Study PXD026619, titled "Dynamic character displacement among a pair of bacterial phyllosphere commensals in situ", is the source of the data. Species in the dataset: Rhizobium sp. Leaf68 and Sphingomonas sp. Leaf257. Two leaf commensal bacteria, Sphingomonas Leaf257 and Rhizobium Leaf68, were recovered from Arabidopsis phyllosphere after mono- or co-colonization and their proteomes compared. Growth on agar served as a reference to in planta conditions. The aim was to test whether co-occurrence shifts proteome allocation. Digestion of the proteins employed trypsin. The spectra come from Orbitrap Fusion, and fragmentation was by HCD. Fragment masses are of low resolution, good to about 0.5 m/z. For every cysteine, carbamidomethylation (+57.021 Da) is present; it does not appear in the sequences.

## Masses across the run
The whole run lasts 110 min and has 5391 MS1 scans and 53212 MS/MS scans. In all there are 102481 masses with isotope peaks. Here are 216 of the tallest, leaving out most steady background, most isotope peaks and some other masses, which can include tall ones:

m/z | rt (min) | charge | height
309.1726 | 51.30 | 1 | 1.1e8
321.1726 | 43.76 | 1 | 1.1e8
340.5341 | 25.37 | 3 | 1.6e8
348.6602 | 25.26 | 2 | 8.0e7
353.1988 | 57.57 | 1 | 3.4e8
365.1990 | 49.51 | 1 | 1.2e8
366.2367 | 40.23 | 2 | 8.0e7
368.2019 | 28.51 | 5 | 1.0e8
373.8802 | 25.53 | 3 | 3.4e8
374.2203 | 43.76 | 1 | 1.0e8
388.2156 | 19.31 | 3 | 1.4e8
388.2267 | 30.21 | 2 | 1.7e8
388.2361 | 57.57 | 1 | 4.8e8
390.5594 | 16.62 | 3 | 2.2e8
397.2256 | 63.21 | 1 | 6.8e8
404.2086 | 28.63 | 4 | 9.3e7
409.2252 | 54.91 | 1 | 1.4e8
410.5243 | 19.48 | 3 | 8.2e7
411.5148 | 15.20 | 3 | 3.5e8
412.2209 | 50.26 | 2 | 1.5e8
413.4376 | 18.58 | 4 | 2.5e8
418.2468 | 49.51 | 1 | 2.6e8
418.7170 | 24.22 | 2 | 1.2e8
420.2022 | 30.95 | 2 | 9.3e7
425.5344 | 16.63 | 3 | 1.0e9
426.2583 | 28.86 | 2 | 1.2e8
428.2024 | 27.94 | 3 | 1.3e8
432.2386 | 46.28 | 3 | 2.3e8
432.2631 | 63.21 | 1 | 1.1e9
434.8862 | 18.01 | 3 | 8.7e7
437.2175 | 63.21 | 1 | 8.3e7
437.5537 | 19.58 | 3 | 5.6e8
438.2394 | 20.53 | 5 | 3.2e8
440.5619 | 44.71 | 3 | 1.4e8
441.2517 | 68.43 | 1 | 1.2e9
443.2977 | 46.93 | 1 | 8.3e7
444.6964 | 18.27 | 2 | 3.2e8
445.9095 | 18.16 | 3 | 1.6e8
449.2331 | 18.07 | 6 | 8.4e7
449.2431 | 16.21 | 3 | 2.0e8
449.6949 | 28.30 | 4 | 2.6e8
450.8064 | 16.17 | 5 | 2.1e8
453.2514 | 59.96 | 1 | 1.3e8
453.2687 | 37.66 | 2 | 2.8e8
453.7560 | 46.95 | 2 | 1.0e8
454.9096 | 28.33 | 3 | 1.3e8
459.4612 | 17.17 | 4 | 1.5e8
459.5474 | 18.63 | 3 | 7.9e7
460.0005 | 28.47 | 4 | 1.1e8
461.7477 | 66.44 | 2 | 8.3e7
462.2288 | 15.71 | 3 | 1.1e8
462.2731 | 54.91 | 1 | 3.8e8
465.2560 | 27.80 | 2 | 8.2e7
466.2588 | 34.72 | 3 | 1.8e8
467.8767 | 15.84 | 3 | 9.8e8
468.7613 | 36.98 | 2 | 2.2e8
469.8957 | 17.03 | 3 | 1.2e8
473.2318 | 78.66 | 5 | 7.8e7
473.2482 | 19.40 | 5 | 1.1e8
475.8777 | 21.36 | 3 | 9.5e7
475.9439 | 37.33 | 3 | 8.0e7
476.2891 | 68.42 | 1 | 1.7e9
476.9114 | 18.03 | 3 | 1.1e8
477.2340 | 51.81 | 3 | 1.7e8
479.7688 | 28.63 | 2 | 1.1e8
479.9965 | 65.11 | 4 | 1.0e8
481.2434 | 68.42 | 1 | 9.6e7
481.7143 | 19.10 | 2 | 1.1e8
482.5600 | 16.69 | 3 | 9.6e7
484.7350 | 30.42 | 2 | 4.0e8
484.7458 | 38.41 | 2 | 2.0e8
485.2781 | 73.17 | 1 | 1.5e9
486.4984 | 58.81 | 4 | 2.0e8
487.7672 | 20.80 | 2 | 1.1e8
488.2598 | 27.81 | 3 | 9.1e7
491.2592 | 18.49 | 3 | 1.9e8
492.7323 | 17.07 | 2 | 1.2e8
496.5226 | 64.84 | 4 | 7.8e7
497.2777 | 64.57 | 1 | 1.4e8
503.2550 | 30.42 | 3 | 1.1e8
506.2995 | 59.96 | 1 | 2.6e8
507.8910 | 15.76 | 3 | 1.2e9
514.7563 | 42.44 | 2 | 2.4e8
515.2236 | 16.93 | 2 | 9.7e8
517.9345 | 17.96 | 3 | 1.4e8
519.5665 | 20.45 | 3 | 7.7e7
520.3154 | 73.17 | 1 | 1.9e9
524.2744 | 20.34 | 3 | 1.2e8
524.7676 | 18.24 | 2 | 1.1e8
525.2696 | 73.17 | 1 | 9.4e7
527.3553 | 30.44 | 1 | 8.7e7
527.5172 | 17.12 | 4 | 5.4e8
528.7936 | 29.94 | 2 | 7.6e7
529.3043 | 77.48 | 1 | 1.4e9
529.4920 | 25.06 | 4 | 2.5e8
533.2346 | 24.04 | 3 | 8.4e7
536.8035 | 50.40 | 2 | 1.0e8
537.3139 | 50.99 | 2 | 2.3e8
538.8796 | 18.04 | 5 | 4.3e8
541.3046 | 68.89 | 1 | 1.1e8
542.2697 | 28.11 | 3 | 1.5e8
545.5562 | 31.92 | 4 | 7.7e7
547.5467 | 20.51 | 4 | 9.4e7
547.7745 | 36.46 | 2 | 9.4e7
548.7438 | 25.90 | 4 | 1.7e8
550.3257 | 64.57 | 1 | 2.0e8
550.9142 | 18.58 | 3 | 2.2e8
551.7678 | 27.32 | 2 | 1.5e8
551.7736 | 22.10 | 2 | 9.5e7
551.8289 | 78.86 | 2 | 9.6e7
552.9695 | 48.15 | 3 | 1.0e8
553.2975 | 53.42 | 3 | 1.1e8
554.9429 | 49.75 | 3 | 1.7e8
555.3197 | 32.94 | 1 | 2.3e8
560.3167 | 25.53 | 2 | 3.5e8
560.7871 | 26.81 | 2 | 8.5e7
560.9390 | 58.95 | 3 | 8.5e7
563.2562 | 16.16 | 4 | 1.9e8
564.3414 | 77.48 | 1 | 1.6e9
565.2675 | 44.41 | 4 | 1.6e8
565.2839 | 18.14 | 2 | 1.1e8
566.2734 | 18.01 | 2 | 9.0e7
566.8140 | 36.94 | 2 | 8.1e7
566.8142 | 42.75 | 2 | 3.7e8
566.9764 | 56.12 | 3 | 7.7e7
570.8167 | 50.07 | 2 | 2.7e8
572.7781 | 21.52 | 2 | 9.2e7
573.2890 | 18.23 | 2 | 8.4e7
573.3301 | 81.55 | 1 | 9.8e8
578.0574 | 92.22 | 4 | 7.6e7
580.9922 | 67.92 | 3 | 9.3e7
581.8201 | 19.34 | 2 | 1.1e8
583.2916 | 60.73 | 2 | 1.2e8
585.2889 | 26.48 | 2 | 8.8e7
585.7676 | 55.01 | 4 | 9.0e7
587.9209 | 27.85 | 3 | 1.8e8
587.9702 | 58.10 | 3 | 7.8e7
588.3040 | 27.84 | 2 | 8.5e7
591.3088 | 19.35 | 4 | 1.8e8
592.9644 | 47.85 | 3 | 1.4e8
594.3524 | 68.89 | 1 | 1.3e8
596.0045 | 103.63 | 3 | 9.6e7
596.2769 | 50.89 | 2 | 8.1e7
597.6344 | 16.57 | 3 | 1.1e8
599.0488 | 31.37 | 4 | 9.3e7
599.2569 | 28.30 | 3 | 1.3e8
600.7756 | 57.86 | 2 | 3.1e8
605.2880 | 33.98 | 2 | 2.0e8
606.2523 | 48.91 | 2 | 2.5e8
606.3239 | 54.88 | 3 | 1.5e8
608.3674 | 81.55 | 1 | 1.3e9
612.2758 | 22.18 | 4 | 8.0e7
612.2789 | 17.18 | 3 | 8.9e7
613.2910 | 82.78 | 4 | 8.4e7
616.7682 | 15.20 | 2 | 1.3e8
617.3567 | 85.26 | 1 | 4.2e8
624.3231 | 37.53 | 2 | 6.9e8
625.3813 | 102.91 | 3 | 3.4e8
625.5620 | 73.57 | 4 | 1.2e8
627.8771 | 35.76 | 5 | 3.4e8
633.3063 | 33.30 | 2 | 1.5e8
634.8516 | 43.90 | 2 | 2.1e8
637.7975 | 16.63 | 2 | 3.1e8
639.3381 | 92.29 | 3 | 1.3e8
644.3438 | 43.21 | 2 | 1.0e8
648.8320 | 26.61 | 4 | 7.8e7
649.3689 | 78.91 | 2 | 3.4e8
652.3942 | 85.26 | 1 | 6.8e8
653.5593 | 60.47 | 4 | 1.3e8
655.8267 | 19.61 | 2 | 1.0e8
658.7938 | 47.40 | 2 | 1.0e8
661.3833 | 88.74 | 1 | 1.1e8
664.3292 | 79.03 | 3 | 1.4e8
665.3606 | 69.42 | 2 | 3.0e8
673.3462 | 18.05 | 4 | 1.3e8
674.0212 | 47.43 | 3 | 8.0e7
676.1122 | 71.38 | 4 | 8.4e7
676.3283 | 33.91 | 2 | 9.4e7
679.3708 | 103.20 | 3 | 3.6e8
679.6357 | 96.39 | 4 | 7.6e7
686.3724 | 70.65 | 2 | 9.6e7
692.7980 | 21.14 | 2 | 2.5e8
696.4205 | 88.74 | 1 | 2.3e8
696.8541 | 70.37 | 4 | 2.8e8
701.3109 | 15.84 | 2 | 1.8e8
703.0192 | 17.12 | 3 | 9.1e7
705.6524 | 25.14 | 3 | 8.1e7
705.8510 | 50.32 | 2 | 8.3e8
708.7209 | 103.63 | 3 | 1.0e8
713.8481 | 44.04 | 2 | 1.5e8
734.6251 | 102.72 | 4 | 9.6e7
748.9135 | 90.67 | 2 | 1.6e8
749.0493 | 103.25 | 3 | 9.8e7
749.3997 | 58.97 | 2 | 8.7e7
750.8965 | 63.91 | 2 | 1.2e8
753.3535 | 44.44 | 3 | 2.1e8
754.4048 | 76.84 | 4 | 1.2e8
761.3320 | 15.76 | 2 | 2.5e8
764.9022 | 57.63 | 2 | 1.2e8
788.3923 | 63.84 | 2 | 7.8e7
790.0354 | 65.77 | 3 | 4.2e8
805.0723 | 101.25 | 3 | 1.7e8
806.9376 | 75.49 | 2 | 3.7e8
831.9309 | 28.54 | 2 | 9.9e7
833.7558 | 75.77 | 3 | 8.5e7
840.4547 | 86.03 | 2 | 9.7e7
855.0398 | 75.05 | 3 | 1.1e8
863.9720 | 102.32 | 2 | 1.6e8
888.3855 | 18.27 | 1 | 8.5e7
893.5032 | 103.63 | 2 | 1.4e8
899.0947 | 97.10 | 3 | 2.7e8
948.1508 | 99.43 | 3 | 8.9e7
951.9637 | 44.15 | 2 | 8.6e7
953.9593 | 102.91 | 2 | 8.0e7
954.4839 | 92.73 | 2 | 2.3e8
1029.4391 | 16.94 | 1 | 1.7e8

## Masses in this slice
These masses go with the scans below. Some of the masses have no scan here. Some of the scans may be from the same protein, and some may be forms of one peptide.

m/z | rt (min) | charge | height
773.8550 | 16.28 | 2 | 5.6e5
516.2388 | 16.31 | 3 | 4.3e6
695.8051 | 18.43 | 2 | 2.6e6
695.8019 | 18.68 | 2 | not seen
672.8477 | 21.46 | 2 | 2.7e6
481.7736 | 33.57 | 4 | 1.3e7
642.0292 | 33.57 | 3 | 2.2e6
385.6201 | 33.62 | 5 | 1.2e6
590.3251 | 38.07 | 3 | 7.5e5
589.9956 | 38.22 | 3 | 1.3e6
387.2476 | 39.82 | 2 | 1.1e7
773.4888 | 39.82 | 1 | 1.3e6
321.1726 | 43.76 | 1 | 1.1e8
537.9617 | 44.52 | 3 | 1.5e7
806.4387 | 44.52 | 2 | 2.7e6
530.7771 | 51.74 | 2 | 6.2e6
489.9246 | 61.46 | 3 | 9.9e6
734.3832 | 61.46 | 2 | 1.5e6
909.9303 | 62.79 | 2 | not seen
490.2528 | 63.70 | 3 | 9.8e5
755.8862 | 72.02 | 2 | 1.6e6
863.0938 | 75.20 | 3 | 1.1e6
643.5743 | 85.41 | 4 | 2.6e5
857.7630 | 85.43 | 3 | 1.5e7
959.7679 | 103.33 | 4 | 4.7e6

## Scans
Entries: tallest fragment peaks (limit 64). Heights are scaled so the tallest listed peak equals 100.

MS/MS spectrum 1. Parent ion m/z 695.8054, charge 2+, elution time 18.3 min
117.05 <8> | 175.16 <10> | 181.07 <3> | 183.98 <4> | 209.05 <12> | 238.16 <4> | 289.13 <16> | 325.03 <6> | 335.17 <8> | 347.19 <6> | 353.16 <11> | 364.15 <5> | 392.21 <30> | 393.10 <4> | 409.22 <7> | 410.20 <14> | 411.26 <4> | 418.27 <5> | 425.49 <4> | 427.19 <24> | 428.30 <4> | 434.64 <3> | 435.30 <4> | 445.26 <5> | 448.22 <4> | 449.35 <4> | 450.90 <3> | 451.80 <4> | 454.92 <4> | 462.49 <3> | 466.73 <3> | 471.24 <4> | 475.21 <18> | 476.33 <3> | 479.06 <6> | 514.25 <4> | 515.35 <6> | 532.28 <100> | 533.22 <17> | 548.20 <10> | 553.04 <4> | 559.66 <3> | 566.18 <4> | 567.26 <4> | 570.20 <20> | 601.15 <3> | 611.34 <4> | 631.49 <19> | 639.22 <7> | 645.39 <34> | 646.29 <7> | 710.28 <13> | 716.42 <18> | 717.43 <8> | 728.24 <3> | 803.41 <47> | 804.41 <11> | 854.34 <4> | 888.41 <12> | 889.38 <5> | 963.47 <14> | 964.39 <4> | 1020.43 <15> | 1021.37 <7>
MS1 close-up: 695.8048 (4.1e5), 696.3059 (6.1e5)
Peptide: EPGSGCSAIGGENR
Posterior probability: 0.99
Not ruled out: none close
Peak assignments: y1+ 175.16; b2-H2O+ 209.05; y2+ 289.13; b4-H2O+ 353.16; b5-H2O+ 410.20; b5-H2O+ isotope 411.26; y3+ 418.27; y4+ 475.21; y4+ isotope 476.33; y5-H2O+ 514.25; y5+ 532.28; y5+ isotope 533.22; b6-H2O+ 570.20; y13++ 631.49; y6+ 645.39; y6+ isotope 646.29; y7+ 716.42; y7+ isotope 717.43; b8-H2O+ 728.24; y8+ 803.41; y8+ isotope 804.41; a10+ 888.41; y9+ 963.47; y9+ isotope 964.39; y10+ 1020.43; y10+ isotope 1021.37

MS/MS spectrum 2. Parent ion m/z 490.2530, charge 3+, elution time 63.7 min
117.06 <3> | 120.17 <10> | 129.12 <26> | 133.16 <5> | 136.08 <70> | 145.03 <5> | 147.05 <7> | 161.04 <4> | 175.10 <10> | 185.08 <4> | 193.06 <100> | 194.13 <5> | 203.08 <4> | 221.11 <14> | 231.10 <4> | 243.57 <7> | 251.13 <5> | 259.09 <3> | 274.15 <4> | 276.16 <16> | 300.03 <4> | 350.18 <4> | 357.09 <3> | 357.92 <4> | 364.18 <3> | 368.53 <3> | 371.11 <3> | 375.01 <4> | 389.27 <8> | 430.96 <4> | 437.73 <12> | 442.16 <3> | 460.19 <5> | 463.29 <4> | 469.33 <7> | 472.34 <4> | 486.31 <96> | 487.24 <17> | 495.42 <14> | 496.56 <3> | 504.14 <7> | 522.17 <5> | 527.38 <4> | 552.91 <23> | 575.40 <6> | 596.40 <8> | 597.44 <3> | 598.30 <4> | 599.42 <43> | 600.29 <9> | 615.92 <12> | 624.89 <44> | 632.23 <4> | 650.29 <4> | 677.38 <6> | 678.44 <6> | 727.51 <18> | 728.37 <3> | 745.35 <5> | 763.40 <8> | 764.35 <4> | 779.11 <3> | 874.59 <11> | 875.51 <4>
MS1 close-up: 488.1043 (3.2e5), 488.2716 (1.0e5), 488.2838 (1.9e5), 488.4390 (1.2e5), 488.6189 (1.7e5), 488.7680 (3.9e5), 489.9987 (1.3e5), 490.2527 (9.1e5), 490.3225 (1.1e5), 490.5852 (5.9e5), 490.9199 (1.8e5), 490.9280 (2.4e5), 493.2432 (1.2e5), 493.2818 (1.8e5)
Peptide: GYGSN[+0.9840]DFKIPLTR
Posterior probability: 0.98
Not ruled out: none close
Peak assignments: imm(F) 120.17; imm(Y) 136.08; y1+ 175.10; a2+ 193.06; b2-H2O+ 203.08; b2+ 221.11; y2+ 276.16; y3+ 389.27; y7++ 437.73; y4-NH3+ 469.33; y4+ 486.31; y4+ isotope 487.24; y8++ 495.42; y9++ 552.91; y10++ 596.40; y5+ 599.42; y5+ isotope 600.29; y11-H2O++ 615.92; y11++ 624.89; y6+ 727.51; y6+ isotope 728.37; y7+ 874.59; y7+ isotope 875.51

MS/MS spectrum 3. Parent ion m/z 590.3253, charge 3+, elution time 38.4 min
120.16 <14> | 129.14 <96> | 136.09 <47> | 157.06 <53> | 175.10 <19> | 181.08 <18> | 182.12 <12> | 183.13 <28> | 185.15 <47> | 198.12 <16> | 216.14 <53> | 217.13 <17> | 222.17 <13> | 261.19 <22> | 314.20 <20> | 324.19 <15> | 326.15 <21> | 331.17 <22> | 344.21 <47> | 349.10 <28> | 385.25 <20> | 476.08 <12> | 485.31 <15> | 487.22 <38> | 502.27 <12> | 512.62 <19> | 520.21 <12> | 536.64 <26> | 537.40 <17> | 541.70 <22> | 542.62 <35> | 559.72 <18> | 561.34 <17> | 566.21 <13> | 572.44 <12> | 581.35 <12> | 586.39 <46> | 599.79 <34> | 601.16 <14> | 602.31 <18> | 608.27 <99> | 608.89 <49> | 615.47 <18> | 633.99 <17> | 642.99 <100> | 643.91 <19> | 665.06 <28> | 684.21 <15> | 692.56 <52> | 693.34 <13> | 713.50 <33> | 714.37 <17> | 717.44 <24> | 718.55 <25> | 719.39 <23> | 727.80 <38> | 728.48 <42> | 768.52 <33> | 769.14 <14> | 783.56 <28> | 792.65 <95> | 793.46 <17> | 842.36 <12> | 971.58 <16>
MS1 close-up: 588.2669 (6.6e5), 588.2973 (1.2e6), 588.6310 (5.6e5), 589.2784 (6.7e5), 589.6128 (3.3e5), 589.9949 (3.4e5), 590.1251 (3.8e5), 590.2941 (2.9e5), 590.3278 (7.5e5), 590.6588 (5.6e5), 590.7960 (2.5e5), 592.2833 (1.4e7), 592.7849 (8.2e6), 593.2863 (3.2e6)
Peptide: ALEAVIVTQKPDGDRR at M+1
Posterior probability: 0.45
Not ruled out: ALEAVIVTQ[+0.9840]KPDGDRR, probability 0.10
The extra dalton could be deamidation or an isotope peak.
Peak assignments for the leading candidate: a2+ or y1-H2O+ 157.06; y1+ 175.10; b2+ 185.15; b3+ 314.20; y2+ 331.17; b4+ 385.25; y4-H2O+ 485.31; y9++ 536.64; y10++ 586.39; y11++ 642.99; y12++ 692.56; y13++ 727.80; y14++ 792.65; y8+ 971.58

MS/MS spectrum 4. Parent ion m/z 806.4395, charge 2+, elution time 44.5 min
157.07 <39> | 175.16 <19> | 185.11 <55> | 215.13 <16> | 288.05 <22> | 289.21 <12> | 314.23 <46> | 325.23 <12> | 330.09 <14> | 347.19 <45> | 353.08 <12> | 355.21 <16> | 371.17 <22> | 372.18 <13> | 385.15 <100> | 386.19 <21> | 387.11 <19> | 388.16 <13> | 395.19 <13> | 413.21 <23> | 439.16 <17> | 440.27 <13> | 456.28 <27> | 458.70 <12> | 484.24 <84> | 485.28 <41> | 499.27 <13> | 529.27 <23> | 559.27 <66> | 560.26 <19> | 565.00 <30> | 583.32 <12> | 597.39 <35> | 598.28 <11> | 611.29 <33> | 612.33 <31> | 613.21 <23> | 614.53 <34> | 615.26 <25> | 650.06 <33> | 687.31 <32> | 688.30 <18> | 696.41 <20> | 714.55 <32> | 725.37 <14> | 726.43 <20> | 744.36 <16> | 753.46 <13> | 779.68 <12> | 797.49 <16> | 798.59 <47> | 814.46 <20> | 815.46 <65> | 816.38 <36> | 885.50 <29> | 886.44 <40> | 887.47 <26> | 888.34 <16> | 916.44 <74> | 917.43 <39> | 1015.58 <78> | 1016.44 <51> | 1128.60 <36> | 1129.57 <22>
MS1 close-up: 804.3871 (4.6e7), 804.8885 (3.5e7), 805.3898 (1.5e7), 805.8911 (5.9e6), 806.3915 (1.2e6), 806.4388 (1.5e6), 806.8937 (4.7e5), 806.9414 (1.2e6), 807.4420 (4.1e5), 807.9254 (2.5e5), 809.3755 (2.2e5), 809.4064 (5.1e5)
Peptide: ALEAVIVTQKPDGDR
Posterior probability: 0.99
Not ruled out: none close
Peak assignments: a2+ or y1-H2O+ 157.07; y1+ 175.16; b2+ 185.11; b3+ 314.23; y3+ 347.19; b4+ 385.15; b4+ isotope 386.19; a5+ 456.28; y8++ 458.70; b5+ 484.24; y5+ 559.27; y5+ isotope 560.26; y10++ 565.00; b6+ 597.39; b6+ isotope 598.28; y11++ 614.53; y12++ 650.06; y6+ 687.31; y6+ isotope 688.30; b7+ 696.41; y13++ 714.55; y7+ 815.46; y7+ isotope 816.38; y8+ 916.44; y8+ isotope 917.43; y9+ 1015.58; y9+ isotope 1016.44; y10+ 1128.60; y10+ isotope 1129.57

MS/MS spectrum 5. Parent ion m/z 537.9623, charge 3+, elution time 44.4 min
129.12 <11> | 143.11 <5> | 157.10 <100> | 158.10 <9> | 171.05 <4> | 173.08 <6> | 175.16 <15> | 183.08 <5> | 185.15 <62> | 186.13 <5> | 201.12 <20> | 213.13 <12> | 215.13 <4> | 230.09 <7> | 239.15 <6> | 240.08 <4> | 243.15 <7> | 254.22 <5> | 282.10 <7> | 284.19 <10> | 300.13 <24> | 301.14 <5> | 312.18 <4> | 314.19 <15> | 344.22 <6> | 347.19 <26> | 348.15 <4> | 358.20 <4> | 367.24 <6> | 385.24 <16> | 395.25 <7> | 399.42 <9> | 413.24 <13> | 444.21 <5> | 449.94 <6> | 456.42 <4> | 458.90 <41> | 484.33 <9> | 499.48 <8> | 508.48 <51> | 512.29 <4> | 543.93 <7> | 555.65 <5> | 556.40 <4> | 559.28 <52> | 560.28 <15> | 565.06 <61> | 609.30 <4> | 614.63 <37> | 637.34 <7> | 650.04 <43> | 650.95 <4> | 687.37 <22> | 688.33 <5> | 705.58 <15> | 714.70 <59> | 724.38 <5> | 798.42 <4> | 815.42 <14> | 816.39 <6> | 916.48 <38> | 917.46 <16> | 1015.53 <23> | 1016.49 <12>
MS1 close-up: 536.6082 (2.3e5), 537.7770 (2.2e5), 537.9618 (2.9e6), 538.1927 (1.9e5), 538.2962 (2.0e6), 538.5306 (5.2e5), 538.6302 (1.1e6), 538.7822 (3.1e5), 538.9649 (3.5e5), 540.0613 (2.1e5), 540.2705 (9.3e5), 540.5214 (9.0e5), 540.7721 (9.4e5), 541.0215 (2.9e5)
Same neutral mass as scan 4, at another charge and at about the same time. Shared peaks include scan 4's y7+, y8+, y8++, y9+, y10++, y11++, y12++ and y13++.
Peptide: ALEAVIVTQKPDGDR
Posterior probability: 0.99
Not ruled out: none close
Peak assignments: y1-H2O+ or a2+ 157.10; y1+ 175.16; b2+ 185.15; b3+ 314.19; y6++ 344.22; y3+ 347.19; b4-H2O+ 367.24; b4+ 385.24; b8++ or y7-H2O++ 399.42; y4-H2O+ 444.21; y8++ 458.90; b5+ 484.33; y9++ 508.48; y5+ 559.28; y5+ isotope 560.28; y10++ 565.06; y11++ 614.63; y12++ 650.04; y6+ 687.37; y6+ isotope 688.33; y13-H2O++ 705.58; y13++ 714.70; y7-NH3+ 798.42; y7+ 815.42; y7+ isotope 816.39; y8+ 916.48; y8+ isotope 917.46; y9+ 1015.53; y9+ isotope 1016.49

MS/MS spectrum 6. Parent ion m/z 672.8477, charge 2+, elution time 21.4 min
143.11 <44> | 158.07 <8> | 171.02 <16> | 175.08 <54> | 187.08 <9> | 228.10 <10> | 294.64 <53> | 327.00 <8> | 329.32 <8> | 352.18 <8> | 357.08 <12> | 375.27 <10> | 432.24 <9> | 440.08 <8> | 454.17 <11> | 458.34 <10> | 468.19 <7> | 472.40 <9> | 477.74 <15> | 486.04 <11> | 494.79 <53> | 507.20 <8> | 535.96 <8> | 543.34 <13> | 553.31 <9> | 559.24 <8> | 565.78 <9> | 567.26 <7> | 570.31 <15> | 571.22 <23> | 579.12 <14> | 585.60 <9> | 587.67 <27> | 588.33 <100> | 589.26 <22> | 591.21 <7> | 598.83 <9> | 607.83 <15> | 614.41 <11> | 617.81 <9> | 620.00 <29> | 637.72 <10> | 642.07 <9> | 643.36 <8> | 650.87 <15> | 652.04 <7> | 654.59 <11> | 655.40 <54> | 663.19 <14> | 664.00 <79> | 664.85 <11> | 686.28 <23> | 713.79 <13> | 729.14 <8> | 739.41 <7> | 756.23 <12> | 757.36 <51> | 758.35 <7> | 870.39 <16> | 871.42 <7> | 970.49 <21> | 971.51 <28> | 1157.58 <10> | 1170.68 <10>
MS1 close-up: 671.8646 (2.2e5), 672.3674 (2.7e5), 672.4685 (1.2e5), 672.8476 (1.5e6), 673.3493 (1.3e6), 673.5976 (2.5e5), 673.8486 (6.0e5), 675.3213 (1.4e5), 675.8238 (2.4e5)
Peptide: [+43.0058]-LAFGGLGPMPWR
Posterior probability: 0.80
Not ruled out: none close
Peak assignments: y1-NH3+ 158.07; y1+ 175.08; b2+ 228.10; b3-H2O+ 357.08; b3+ 375.27; b4+ 432.24; y3-H2O+ 440.08; y3+ 458.34; y9++ 486.04; y10++ 559.24; y4-H2O+ 571.22; precursor-H2O++ 664.00; y5+ 686.28; b8-NH3+ 739.41; b8+ 756.23; y9+ 970.49; b11+ 1170.68

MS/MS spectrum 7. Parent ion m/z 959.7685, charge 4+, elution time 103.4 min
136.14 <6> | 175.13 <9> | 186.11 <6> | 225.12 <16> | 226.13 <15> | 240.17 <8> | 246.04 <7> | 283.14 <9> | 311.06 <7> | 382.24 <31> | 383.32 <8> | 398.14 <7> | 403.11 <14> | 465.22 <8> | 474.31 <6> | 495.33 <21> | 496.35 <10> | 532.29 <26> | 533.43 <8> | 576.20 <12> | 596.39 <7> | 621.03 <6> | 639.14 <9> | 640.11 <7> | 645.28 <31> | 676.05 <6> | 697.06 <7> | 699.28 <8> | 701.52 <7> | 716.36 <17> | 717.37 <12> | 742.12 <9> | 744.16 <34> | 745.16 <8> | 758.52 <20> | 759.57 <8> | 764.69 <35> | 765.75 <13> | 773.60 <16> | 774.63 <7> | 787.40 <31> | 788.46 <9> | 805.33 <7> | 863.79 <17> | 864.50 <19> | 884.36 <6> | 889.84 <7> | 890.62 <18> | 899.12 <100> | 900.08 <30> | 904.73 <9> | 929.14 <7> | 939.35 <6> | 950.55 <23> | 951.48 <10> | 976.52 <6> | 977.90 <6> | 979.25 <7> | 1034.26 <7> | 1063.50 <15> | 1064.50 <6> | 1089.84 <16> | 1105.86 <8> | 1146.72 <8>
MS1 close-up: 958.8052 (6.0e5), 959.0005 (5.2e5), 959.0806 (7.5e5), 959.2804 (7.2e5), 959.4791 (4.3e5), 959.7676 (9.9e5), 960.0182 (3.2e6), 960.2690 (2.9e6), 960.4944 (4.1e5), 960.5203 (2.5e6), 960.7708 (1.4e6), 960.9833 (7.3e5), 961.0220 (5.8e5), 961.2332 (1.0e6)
Peptide: HSPATLAEEARLPLPAAAPGLNLPAGGSILYAALENNR
Posterior probability: 0.90
Not ruled out: none close
Peak assignments: imm(Y) 136.14; y1+ 175.13; b2+ 225.12; y3+ 403.11; y4+ 532.29; y4+ isotope 533.43; b12++ 639.14; y5+ 645.28; y6-NH3+ 699.28; y6+ 716.36; b14++ 744.16; b23+++ 764.69; y15++ 773.60; y7+ 787.40; y7+ isotope 788.46; b17++ 863.79; b18++ 899.12; y8+ 950.55; y8+ isotope 951.48; b20++ 976.52; y9+ 1063.50; y9+ isotope 1064.50; b22++ 1089.84

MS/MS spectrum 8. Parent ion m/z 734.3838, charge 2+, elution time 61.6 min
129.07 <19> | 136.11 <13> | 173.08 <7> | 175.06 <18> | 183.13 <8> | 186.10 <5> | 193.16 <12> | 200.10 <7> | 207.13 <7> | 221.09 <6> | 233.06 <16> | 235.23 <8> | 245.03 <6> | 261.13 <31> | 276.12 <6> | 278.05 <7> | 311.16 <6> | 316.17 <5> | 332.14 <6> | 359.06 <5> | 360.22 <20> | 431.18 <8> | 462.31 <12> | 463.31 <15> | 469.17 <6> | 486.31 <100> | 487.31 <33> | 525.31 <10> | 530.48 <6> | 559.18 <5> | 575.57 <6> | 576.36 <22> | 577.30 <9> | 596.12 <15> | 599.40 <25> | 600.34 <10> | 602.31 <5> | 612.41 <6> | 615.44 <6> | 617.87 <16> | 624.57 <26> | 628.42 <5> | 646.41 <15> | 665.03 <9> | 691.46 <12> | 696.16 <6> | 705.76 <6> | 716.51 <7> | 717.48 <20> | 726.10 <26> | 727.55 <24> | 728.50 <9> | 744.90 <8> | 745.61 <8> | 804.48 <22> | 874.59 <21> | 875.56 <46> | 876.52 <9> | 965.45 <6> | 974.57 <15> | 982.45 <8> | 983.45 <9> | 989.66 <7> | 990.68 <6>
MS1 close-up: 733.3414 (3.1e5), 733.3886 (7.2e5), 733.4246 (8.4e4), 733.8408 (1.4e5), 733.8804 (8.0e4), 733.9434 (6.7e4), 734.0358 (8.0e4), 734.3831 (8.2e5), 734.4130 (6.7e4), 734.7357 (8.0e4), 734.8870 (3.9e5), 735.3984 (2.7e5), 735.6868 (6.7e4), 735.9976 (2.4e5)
Relative to scan 2, this peptide measures about 0.98 Da lighter. Recurring here: that scan's y1+, y2+, y4+, y5+, y6+, y7+, y10++ and y11++.
Peptide: GYGSNDFKIPLTR
Posterior probability: 0.99
Not ruled out: none close
Peak assignments: imm(Y) 136.11; y1+ 175.06; a2+ 193.16; b2+ 221.09; y2+ 276.12; b3+ 278.05; b5-NH3+ 462.31; y4+ 486.31; y4+ isotope 487.31; y10++ 596.12; y5+ 599.40; y5+ isotope 600.34; y11++ 624.57; y6+ 727.55; y6+ isotope 728.50; y7+ 874.59; b9-NH3+ 965.45; b9+ 982.45; y8+ 989.66

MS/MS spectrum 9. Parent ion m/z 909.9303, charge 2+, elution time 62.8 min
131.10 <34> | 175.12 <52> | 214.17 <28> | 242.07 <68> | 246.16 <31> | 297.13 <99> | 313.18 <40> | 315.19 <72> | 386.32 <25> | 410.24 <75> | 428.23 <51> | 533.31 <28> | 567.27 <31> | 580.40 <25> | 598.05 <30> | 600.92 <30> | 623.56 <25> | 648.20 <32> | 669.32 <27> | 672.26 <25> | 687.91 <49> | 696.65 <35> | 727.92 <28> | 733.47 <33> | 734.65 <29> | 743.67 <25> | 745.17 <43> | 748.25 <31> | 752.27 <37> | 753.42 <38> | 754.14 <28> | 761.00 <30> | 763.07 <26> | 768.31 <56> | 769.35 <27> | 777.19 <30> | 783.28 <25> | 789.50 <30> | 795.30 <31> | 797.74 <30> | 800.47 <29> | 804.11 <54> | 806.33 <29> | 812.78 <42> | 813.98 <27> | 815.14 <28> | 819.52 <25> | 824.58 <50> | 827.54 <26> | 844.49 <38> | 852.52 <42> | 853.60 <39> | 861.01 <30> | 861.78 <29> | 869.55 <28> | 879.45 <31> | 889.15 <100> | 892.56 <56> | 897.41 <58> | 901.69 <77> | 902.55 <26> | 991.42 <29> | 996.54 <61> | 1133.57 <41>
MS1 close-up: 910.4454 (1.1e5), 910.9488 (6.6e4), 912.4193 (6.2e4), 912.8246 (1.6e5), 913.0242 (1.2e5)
Peptide: not identified

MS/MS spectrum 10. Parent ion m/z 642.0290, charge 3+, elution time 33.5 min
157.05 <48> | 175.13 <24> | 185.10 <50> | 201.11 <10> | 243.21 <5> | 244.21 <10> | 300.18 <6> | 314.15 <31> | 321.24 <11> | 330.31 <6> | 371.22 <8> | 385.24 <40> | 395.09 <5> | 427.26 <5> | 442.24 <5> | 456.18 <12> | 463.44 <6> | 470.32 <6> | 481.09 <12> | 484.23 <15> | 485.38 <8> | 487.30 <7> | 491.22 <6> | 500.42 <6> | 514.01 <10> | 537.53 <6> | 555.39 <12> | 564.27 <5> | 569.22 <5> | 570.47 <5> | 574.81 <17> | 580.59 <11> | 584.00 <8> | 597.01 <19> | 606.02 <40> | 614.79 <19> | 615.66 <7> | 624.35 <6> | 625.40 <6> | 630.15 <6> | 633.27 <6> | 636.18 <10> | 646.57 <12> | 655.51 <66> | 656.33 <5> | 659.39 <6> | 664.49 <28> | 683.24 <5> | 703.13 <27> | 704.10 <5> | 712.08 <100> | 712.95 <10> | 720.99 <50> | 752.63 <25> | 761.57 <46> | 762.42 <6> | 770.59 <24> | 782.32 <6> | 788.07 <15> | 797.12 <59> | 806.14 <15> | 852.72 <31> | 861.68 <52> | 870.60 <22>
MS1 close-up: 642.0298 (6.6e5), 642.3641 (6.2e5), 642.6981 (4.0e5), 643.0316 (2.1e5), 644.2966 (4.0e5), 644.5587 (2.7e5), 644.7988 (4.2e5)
Relative to scan 5, the neutral mass is about 312.20 Da heavier. Recurring here: scan 5's b2+, b3+, b4+, b5+ and y1+. Moved by the same mass, divided by the ion's charge: scan 5's y3+ to 659.39 (y5+ here), y6++ to 500.42 (y8++ here), y8++ to 614.79 (y10++ here), y9++ to 664.49 (y11++ here), y10++ to 720.99 (y12++ here).
Peptide: ALEAVIVTQKPDGDRRR
Posterior probability: 0.99
Not ruled out: none close
Peak assignments: y1-H2O+ or a2+ 157.05; y1+ 175.13; b2+ 185.10; y3++ 244.21; b3+ 314.15; y5++ 330.31; b4+ 385.24; b9++ 463.44; y3-NH3+ 470.32; y12+++ 481.09; b5+ 484.23; y3+ 487.30; y8++ 500.42; y13+++ 514.01; y9-H2O++ 555.39; y9++ 564.27; y15+++ 580.59; y10++ 614.79; b12-H2O++ 624.35; b12++ 633.27; precursor-H2O+++ 636.18; y5+ 659.39; y11++ 664.49; y12++ 720.99; y13++ 770.59; y14-H2O++ or b15++ 797.12; y14++ 806.14; y15++ 870.60

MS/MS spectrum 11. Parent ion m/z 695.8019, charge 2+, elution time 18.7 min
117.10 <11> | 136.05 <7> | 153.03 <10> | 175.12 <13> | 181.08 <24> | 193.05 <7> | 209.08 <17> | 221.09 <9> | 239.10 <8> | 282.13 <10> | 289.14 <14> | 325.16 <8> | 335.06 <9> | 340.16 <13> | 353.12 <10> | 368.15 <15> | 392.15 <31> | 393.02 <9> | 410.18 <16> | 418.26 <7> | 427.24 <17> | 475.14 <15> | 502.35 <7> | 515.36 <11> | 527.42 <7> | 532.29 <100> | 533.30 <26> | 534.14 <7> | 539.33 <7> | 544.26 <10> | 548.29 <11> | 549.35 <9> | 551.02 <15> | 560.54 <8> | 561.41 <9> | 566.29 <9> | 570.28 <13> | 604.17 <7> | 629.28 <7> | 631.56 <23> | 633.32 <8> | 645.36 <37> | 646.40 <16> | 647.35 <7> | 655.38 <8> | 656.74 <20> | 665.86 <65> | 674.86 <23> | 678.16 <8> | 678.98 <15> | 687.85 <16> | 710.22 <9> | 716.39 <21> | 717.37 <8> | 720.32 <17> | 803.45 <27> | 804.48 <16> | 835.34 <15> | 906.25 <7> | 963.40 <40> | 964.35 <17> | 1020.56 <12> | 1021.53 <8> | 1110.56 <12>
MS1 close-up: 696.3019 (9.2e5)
Same precursor as scan 1 and at about the same time. The peaks in common include that scan's y4+, y5+, y6+, y7+, y8+, y9+, y10+ and y13++.
Peptide: EPGSGCSAIGGENR
Posterior probability: 0.99
Not ruled out: none close
Peak assignments: y1+ 175.12; b2-H2O+ 209.08; y2+ 289.14; b4-H2O+ 353.12; b5-H2O+ 410.18; y3+ 418.26; y4+ 475.14; y5+ 532.29; y5+ isotope 533.30; b6-H2O+ 570.28; y13++ 631.56; y6+ 645.36; y6+ isotope 646.40; y7+ 716.39; y7+ isotope 717.37; y8+ 803.45; y8+ isotope 804.48; y9+ 963.40; y9+ isotope 964.35; y10+ 1020.56; y10+ isotope 1021.53

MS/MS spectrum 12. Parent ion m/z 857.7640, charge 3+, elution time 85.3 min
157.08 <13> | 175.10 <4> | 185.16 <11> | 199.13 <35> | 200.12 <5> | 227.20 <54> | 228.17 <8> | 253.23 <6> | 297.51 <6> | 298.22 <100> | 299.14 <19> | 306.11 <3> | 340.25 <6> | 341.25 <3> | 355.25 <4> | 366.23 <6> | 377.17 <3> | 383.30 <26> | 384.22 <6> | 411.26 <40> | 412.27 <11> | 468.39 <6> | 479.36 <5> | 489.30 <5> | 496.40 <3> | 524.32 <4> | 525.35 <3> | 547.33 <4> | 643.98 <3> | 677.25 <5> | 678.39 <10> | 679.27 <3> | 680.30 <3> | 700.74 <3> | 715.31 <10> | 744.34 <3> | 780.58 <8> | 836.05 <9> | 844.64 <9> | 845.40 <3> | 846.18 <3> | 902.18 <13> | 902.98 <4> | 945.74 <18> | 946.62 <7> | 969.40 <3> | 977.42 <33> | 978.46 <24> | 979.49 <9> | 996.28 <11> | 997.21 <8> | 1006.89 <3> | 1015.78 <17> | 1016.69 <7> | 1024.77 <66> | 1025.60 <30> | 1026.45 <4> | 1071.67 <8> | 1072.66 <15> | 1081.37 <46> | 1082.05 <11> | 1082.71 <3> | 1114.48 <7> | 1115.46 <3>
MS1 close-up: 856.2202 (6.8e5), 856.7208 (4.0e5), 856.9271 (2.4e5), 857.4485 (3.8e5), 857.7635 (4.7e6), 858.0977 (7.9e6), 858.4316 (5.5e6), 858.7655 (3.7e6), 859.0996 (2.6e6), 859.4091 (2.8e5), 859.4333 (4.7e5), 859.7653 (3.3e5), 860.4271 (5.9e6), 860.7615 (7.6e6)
Peptide: ILAILGTSDQCIATHPSDMAVAMR
Posterior probability: 0.99
Not ruled out: none close
Peak assignments: y1-H2O+ 157.08; y1+ 175.10; a2+ 199.13; b2+ 227.20; b3+ 298.22; y2+ 306.11; y3+ 377.17; a4+ 383.30; b4+ 411.26; b4+ isotope 412.27; y9++ 489.30; a5+ 496.40; b5+ 524.32; y5+ 547.33; y6+ 678.39; y6+ isotope 679.27; y14++ 780.58; y15++ 844.64; y16++ 902.18; y17++ 945.74; y9+ 977.42; y9+ isotope 978.46; y18++ 996.28; y19++ 1024.77; y20++ 1081.37; y10+ 1114.48; y10+ isotope 1115.46

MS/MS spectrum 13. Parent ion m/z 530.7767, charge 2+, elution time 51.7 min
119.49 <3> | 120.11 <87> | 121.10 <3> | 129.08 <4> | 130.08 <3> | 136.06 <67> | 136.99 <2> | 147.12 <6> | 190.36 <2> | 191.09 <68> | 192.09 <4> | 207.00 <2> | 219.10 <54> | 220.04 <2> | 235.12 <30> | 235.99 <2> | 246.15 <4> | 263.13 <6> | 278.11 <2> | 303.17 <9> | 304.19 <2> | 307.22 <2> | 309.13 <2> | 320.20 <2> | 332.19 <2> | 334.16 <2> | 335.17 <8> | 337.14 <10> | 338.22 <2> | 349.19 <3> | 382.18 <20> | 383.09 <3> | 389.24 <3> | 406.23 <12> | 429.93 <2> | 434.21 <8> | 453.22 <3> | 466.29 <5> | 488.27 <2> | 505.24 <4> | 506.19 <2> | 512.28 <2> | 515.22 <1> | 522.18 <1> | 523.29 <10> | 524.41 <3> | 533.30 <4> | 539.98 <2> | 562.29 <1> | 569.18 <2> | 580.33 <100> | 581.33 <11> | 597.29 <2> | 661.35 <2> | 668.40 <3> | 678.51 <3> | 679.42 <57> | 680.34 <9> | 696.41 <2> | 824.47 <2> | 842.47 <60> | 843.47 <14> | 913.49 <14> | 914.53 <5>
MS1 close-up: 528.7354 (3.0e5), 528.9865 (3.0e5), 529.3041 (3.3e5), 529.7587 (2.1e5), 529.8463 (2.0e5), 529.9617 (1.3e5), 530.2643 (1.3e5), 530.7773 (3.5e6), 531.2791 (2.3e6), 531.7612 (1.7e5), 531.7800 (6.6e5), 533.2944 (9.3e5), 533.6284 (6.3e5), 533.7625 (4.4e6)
Peptide: FAYVGGYGVK
Posterior probability: 0.99
Not ruled out: none close
Peak assignments: y1-H2O+ 129.08; imm(Y) 136.06; y1+ 147.12; a2+ 191.09; b2+ 219.10; y2+ 246.15; y3+ 303.17; b3+ 382.18; b3+ isotope 383.09; a4+ 453.22; y4+ 466.29; y5-H2O+ 505.24; y5+ 523.29; y5+ isotope 524.41; y6+ 580.33; y6+ isotope 581.33; y7+ 679.42; y7+ isotope 680.34; y8+ 842.47; y8+ isotope 843.47; y9+ 913.49

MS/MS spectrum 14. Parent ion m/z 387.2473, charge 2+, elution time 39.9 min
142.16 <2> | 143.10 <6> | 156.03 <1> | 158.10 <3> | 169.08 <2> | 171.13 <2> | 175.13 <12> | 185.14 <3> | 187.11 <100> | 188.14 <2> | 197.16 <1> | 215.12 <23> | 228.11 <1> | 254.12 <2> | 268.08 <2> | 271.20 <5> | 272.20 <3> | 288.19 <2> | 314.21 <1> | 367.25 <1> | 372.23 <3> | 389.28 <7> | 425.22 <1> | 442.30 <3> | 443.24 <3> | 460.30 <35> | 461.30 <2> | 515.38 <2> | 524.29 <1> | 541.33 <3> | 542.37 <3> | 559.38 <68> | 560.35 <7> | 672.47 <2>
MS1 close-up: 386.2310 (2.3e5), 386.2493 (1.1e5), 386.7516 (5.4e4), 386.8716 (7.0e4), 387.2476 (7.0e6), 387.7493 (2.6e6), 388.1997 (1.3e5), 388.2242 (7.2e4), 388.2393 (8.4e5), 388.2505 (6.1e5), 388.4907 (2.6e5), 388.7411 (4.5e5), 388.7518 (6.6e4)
Peptide: TLVATLR
Posterior probability: 0.99
Not ruled out: none close
Peak assignments: y1-NH3+ 158.10; y1+ 175.13; a2+ 187.11; b2-H2O+ 197.16; b2+ 215.12; y2+ 288.19; b4-H2O+ 367.25; y3-NH3+ 372.23; y3+ 389.28; y4-H2O+ 442.30; y4-NH3+ 443.24; y4+ 460.30; y4+ isotope 461.30; y5-H2O+ 541.33; y5-NH3+ 542.37; y5+ 559.38; y5+ isotope 560.35

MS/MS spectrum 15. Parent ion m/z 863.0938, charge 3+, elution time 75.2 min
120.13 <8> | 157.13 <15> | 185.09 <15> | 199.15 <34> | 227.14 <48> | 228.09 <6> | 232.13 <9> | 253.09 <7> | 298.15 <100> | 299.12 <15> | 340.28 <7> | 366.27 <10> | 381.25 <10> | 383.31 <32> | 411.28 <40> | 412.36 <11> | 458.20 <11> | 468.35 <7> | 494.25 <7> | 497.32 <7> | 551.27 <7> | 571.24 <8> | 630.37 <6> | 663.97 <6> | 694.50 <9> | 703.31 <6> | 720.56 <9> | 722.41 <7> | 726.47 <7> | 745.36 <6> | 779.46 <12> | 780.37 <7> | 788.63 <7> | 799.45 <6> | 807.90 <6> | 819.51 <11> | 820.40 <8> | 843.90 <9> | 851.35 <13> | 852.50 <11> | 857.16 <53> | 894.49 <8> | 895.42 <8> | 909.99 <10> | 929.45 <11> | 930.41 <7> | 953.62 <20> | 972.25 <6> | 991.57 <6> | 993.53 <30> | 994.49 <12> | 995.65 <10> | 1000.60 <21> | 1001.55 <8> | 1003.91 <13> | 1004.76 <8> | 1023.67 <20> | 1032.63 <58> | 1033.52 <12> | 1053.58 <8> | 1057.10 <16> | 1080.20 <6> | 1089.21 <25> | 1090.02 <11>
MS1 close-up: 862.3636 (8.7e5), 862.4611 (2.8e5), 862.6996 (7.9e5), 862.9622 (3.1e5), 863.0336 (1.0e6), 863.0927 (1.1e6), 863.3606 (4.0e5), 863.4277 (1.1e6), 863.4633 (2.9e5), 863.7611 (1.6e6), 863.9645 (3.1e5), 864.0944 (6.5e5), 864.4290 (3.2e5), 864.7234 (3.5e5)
Relative to scan 12, the neutral mass is about 15.99 Da heavier. Recurring here: that scan's b2+, b3+ and b4+. Shifted by that mass, divided by the ion's charge: that scan's y6+ to 694.50, y9+ to 993.53, y9++ to 497.32, y14++ to 788.63, y16++ to 909.99.
Peptide: ILAILGTSDQCIATHPSDM[+15.9949]AVAMR
Posterior probability: 0.60
Not ruled out: ILAILGTSDQCIATHPSDMAVAM[+15.9949]R, probability 0.30
The peaks do not settle the modification site.
Peak assignments for the leading candidate: y1-H2O+ 157.13; a2+ 199.15; b2+ 227.14; b3+ 298.15; a4+ 383.31; b4+ 411.28; b4+ isotope 412.36; y4-H2O+ 458.20; y9++ 497.32; y6+ 694.50; b14-H2O++ or y20-H2O+++ 720.56; y20+++ 726.47; y14-H2O++ 779.46; y14++ 788.63; precursor-H2O+++ 857.16; y16++ 909.99; y17++ 953.62; y9+ 993.53; y18++ 1003.91; y19++ 1032.63; y20++ 1089.21

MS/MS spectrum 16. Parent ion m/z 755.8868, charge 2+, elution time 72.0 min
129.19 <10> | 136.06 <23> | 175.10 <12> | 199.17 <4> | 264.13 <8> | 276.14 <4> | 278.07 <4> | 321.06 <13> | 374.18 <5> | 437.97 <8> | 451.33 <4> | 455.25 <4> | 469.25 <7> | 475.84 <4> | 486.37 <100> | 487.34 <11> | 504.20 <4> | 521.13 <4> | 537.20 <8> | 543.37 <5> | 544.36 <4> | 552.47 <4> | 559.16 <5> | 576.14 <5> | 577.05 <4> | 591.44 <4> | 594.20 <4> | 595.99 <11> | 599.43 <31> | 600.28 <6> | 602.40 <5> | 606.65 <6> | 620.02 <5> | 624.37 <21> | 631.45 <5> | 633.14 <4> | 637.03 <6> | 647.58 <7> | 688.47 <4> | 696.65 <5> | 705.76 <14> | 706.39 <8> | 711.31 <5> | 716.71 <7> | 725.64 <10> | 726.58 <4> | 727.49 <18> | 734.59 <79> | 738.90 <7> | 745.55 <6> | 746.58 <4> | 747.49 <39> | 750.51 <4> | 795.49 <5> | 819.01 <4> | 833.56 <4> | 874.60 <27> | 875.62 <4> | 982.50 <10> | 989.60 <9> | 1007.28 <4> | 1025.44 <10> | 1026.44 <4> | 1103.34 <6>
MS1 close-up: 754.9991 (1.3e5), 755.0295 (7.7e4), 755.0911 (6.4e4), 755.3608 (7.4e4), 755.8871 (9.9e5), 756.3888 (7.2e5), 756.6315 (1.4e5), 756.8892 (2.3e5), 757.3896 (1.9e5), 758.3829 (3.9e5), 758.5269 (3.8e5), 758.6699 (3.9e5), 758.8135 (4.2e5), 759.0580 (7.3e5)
Against scan 8, this peptide measures about 43.01 Da heavier. Shared peaks include that scan's y2+, y4+, y5+, y6+, y7+, y8+, y10++ and y11++. Shifted by that mass: that scan's b2+ to 264.13, b3+ to 321.06, b9+ to 1025.44.
Peptide: [+43.0058]-GYGSNDFKIPLTR
Posterior probability: 0.85
Not ruled out: none close
Peak assignments: imm(Y) 136.06; y1+ 175.10; b2+ 264.13; y2+ 276.14; b3+ 321.06; y7++ 437.97; y4-NH3+ 469.25; y4+ 486.37; y4+ isotope 487.34; b5-H2O+ 504.20; y9++ 552.47; y10++ 595.99; y5+ 599.43; y5+ isotope 600.28; y11++ 624.37; y12++ 705.76; y6+ 727.49; y7+ 874.60; y7+ isotope 875.62; y8+ 989.60; b9+ 1025.44; b9+ isotope 1026.44

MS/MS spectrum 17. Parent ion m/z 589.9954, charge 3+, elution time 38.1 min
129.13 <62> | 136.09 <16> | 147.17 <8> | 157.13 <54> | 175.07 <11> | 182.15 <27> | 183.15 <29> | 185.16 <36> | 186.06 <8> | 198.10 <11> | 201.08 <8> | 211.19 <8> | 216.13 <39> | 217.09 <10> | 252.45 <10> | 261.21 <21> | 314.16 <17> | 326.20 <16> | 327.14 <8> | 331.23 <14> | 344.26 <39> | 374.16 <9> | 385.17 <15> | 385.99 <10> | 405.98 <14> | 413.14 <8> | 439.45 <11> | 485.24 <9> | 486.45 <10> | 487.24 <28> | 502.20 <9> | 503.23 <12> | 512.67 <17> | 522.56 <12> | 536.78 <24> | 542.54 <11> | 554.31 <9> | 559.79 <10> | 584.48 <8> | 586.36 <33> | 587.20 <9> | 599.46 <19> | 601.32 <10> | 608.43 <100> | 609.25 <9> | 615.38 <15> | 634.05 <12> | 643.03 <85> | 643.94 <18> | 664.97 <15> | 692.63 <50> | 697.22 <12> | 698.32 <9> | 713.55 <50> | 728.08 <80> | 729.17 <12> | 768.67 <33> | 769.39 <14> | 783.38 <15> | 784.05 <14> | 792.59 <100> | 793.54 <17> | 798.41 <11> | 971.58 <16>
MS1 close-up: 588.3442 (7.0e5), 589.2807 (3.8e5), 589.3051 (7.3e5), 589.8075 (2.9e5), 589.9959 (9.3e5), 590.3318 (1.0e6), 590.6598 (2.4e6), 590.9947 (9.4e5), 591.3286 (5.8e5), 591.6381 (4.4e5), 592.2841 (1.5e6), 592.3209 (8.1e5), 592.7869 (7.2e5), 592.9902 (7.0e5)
Compared with scan 5, this peptide measures about 156.10 Da heavier. Recurring here: scan 5's b2+, b3+, b4+ and y1+. Moved by the same mass, divided by the ion's charge: that scan's y3+ to 503.23 (y4+ here), y7+ to 971.58 (y8+ here), y8++ to 536.78 (y9++ here), y9++ to 586.36 (y10++ here), y10++ to 643.03 (y11++ here).
Peptide: ALEAVIVTQKPDGDRR
Posterior probability: 0.99
Not ruled out: none close
Peak assignments: a2+ or y1-H2O+ 157.13; y1+ 175.07; b2+ 185.16; b3+ 314.16; y2+ 331.23; b4+ 385.17; y4-H2O+ 485.24; y8++ 486.45; y4+ 503.23; y9++ 536.78; y10++ 586.36; y5-NH3+ 601.32; y11++ 643.03; y12++ 692.63; y13++ 728.08; y14++ 792.59; y8+ 971.58

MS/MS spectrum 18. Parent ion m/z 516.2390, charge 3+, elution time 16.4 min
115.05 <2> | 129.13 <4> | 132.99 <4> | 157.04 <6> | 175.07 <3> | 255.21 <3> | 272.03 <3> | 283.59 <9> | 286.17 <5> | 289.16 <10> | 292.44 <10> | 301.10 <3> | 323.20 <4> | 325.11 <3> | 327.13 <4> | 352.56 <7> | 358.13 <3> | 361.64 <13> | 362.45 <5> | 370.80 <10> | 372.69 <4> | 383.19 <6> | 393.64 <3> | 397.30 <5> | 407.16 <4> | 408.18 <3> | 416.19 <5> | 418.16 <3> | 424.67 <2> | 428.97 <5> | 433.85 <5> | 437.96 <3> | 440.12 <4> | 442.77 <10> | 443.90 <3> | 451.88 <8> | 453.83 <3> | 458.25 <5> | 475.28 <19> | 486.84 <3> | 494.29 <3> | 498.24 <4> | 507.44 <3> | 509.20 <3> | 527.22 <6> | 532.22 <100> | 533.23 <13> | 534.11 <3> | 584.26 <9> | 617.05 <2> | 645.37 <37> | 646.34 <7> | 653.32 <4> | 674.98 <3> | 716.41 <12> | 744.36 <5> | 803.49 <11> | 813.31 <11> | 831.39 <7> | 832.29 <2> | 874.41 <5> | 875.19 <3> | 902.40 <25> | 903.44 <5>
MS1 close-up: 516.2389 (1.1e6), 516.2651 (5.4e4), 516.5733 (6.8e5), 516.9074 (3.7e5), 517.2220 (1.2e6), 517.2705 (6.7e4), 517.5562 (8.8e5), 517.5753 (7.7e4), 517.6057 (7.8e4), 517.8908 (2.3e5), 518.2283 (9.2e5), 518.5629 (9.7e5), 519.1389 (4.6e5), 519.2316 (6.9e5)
Compared with scan 1, the neutral mass is about 156.10 Da heavier. Recurring here: that scan's y1+, y2+, y3+, y4+, y5+, y6+, y7+ and y8+.
Peptide: REPGSGCSAIGGENR
Posterior probability: 0.99
Not ruled out: none close
Peak assignments: a1+ 129.13; y1+ 175.07; b2+ 286.17; y2+ 289.16; b7++ 372.69; b3+ 383.19; b8++ 416.19; y3+ 418.16; b9-H2O++ 442.77; b9++ 451.88; y4-NH3+ 458.25; y4+ 475.28; b5+ 527.22; y5+ 532.22; y5+ isotope 533.23; b6+ 584.26; y6+ 645.37; y6+ isotope 646.34; y7+ 716.41; b7+ 744.36; y8+ 803.49; b8-H2O+ 813.31; b8+ 831.39; b8+ isotope 832.29; b9+ 902.40; b9+ isotope 903.44

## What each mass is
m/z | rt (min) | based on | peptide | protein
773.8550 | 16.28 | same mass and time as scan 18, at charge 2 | REPGSGCSAIGGENR | Xanthine dehydrogenase family protein subunit M (A0ABU5LM05)
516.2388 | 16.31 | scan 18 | REPGSGCSAIGGENR | Xanthine dehydrogenase family protein subunit M (A0ABU5LM05)
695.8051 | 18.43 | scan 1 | EPGSGCSAIGGENR | Xanthine dehydrogenase family protein subunit M (A0ABU5LM05)
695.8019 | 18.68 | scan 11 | EPGSGCSAIGGENR | Xanthine dehydrogenase family protein subunit M (A0ABU5LM05)
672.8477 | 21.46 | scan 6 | [+43.0058]-LAFGGLGPMPWR (uncertain) | Xanthine dehydrogenase family protein subunit M (A0ABU5LM05), if the peptide is right
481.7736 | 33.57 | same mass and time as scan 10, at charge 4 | ALEAVIVTQKPDGDRRR | Xanthine dehydrogenase family protein subunit M (A0ABU5LM05)
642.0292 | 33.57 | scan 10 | ALEAVIVTQKPDGDRRR | Xanthine dehydrogenase family protein subunit M (A0ABU5LM05)
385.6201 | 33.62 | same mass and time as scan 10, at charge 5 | ALEAVIVTQKPDGDRRR | Xanthine dehydrogenase family protein subunit M (A0ABU5LM05)
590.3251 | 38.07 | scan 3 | ALEAVIVTQKPDGDRR at M+1 (only a guess) | Xanthine dehydrogenase family protein subunit M (A0ABU5LM05), if the peptide is right
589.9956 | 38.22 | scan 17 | ALEAVIVTQKPDGDRR | Xanthine dehydrogenase family protein subunit M (A0ABU5LM05)
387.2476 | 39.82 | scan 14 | TLVATLR | Xanthine dehydrogenase family protein subunit M (A0ABU5LM05)
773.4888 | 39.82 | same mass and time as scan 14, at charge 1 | TLVATLR | Xanthine dehydrogenase family protein subunit M (A0ABU5LM05)
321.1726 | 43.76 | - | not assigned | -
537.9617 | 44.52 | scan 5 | ALEAVIVTQKPDGDR | Xanthine dehydrogenase family protein subunit M (A0ABU5LM05)
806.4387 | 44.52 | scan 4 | ALEAVIVTQKPDGDR | Xanthine dehydrogenase family protein subunit M (A0ABU5LM05)
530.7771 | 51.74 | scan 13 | FAYVGGYGVK | Twin-arginine translocation pathway signal protein (A0A147HTD0)
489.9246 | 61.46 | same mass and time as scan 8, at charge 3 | GYGSNDFKIPLTR | Xanthine dehydrogenase family protein subunit M (A0ABU5LM05)
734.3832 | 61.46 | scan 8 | GYGSNDFKIPLTR | Xanthine dehydrogenase family protein subunit M (A0ABU5LM05)
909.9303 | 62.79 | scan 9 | not assigned | -
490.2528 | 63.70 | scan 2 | GYGSN[+0.9840]DFKIPLTR | Xanthine dehydrogenase family protein subunit M (A0ABU5LM05)
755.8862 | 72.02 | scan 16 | [+43.0058]-GYGSNDFKIPLTR | Xanthine dehydrogenase family protein subunit M (A0ABU5LM05)
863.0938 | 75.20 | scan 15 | ILAILGTSDQCIATHPSDM[+15.9949]AVAMR (site uncertain) | Xanthine dehydrogenase family protein subunit M (A0ABU5LM05)
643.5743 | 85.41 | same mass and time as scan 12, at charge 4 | ILAILGTSDQCIATHPSDMAVAMR | Xanthine dehydrogenase family protein subunit M (A0ABU5LM05)
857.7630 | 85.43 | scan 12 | ILAILGTSDQCIATHPSDMAVAMR | Xanthine dehydrogenase family protein subunit M (A0ABU5LM05)
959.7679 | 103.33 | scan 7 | HSPATLAEEARLPLPAAAPGLNLPAGGSILYAALENNR | Twin-arginine translocation pathway signal protein (A0A147HTD0)

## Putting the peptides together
- Scans 1, 2, 4, 5, 8, 10, 11, 12, 14, 15, 16, 17 and 18: 8 peptides of Xanthine dehydrogenase family protein subunit M (N4G62_02775, A0ABU5LM05, Sphingomonas sanguinis). These scans cover residues 131-186, 301-313 and 315-321 of its 327 residues. Scans 3 and 6 may belong here too.
- Scans 7 and 13: 2 peptides of Twin-arginine translocation pathway signal protein (NS319_15685, A0A147HTD0, Sphingomonas sanguinis). These scans cover residues 64-73 and 260-297 of its 324 residues.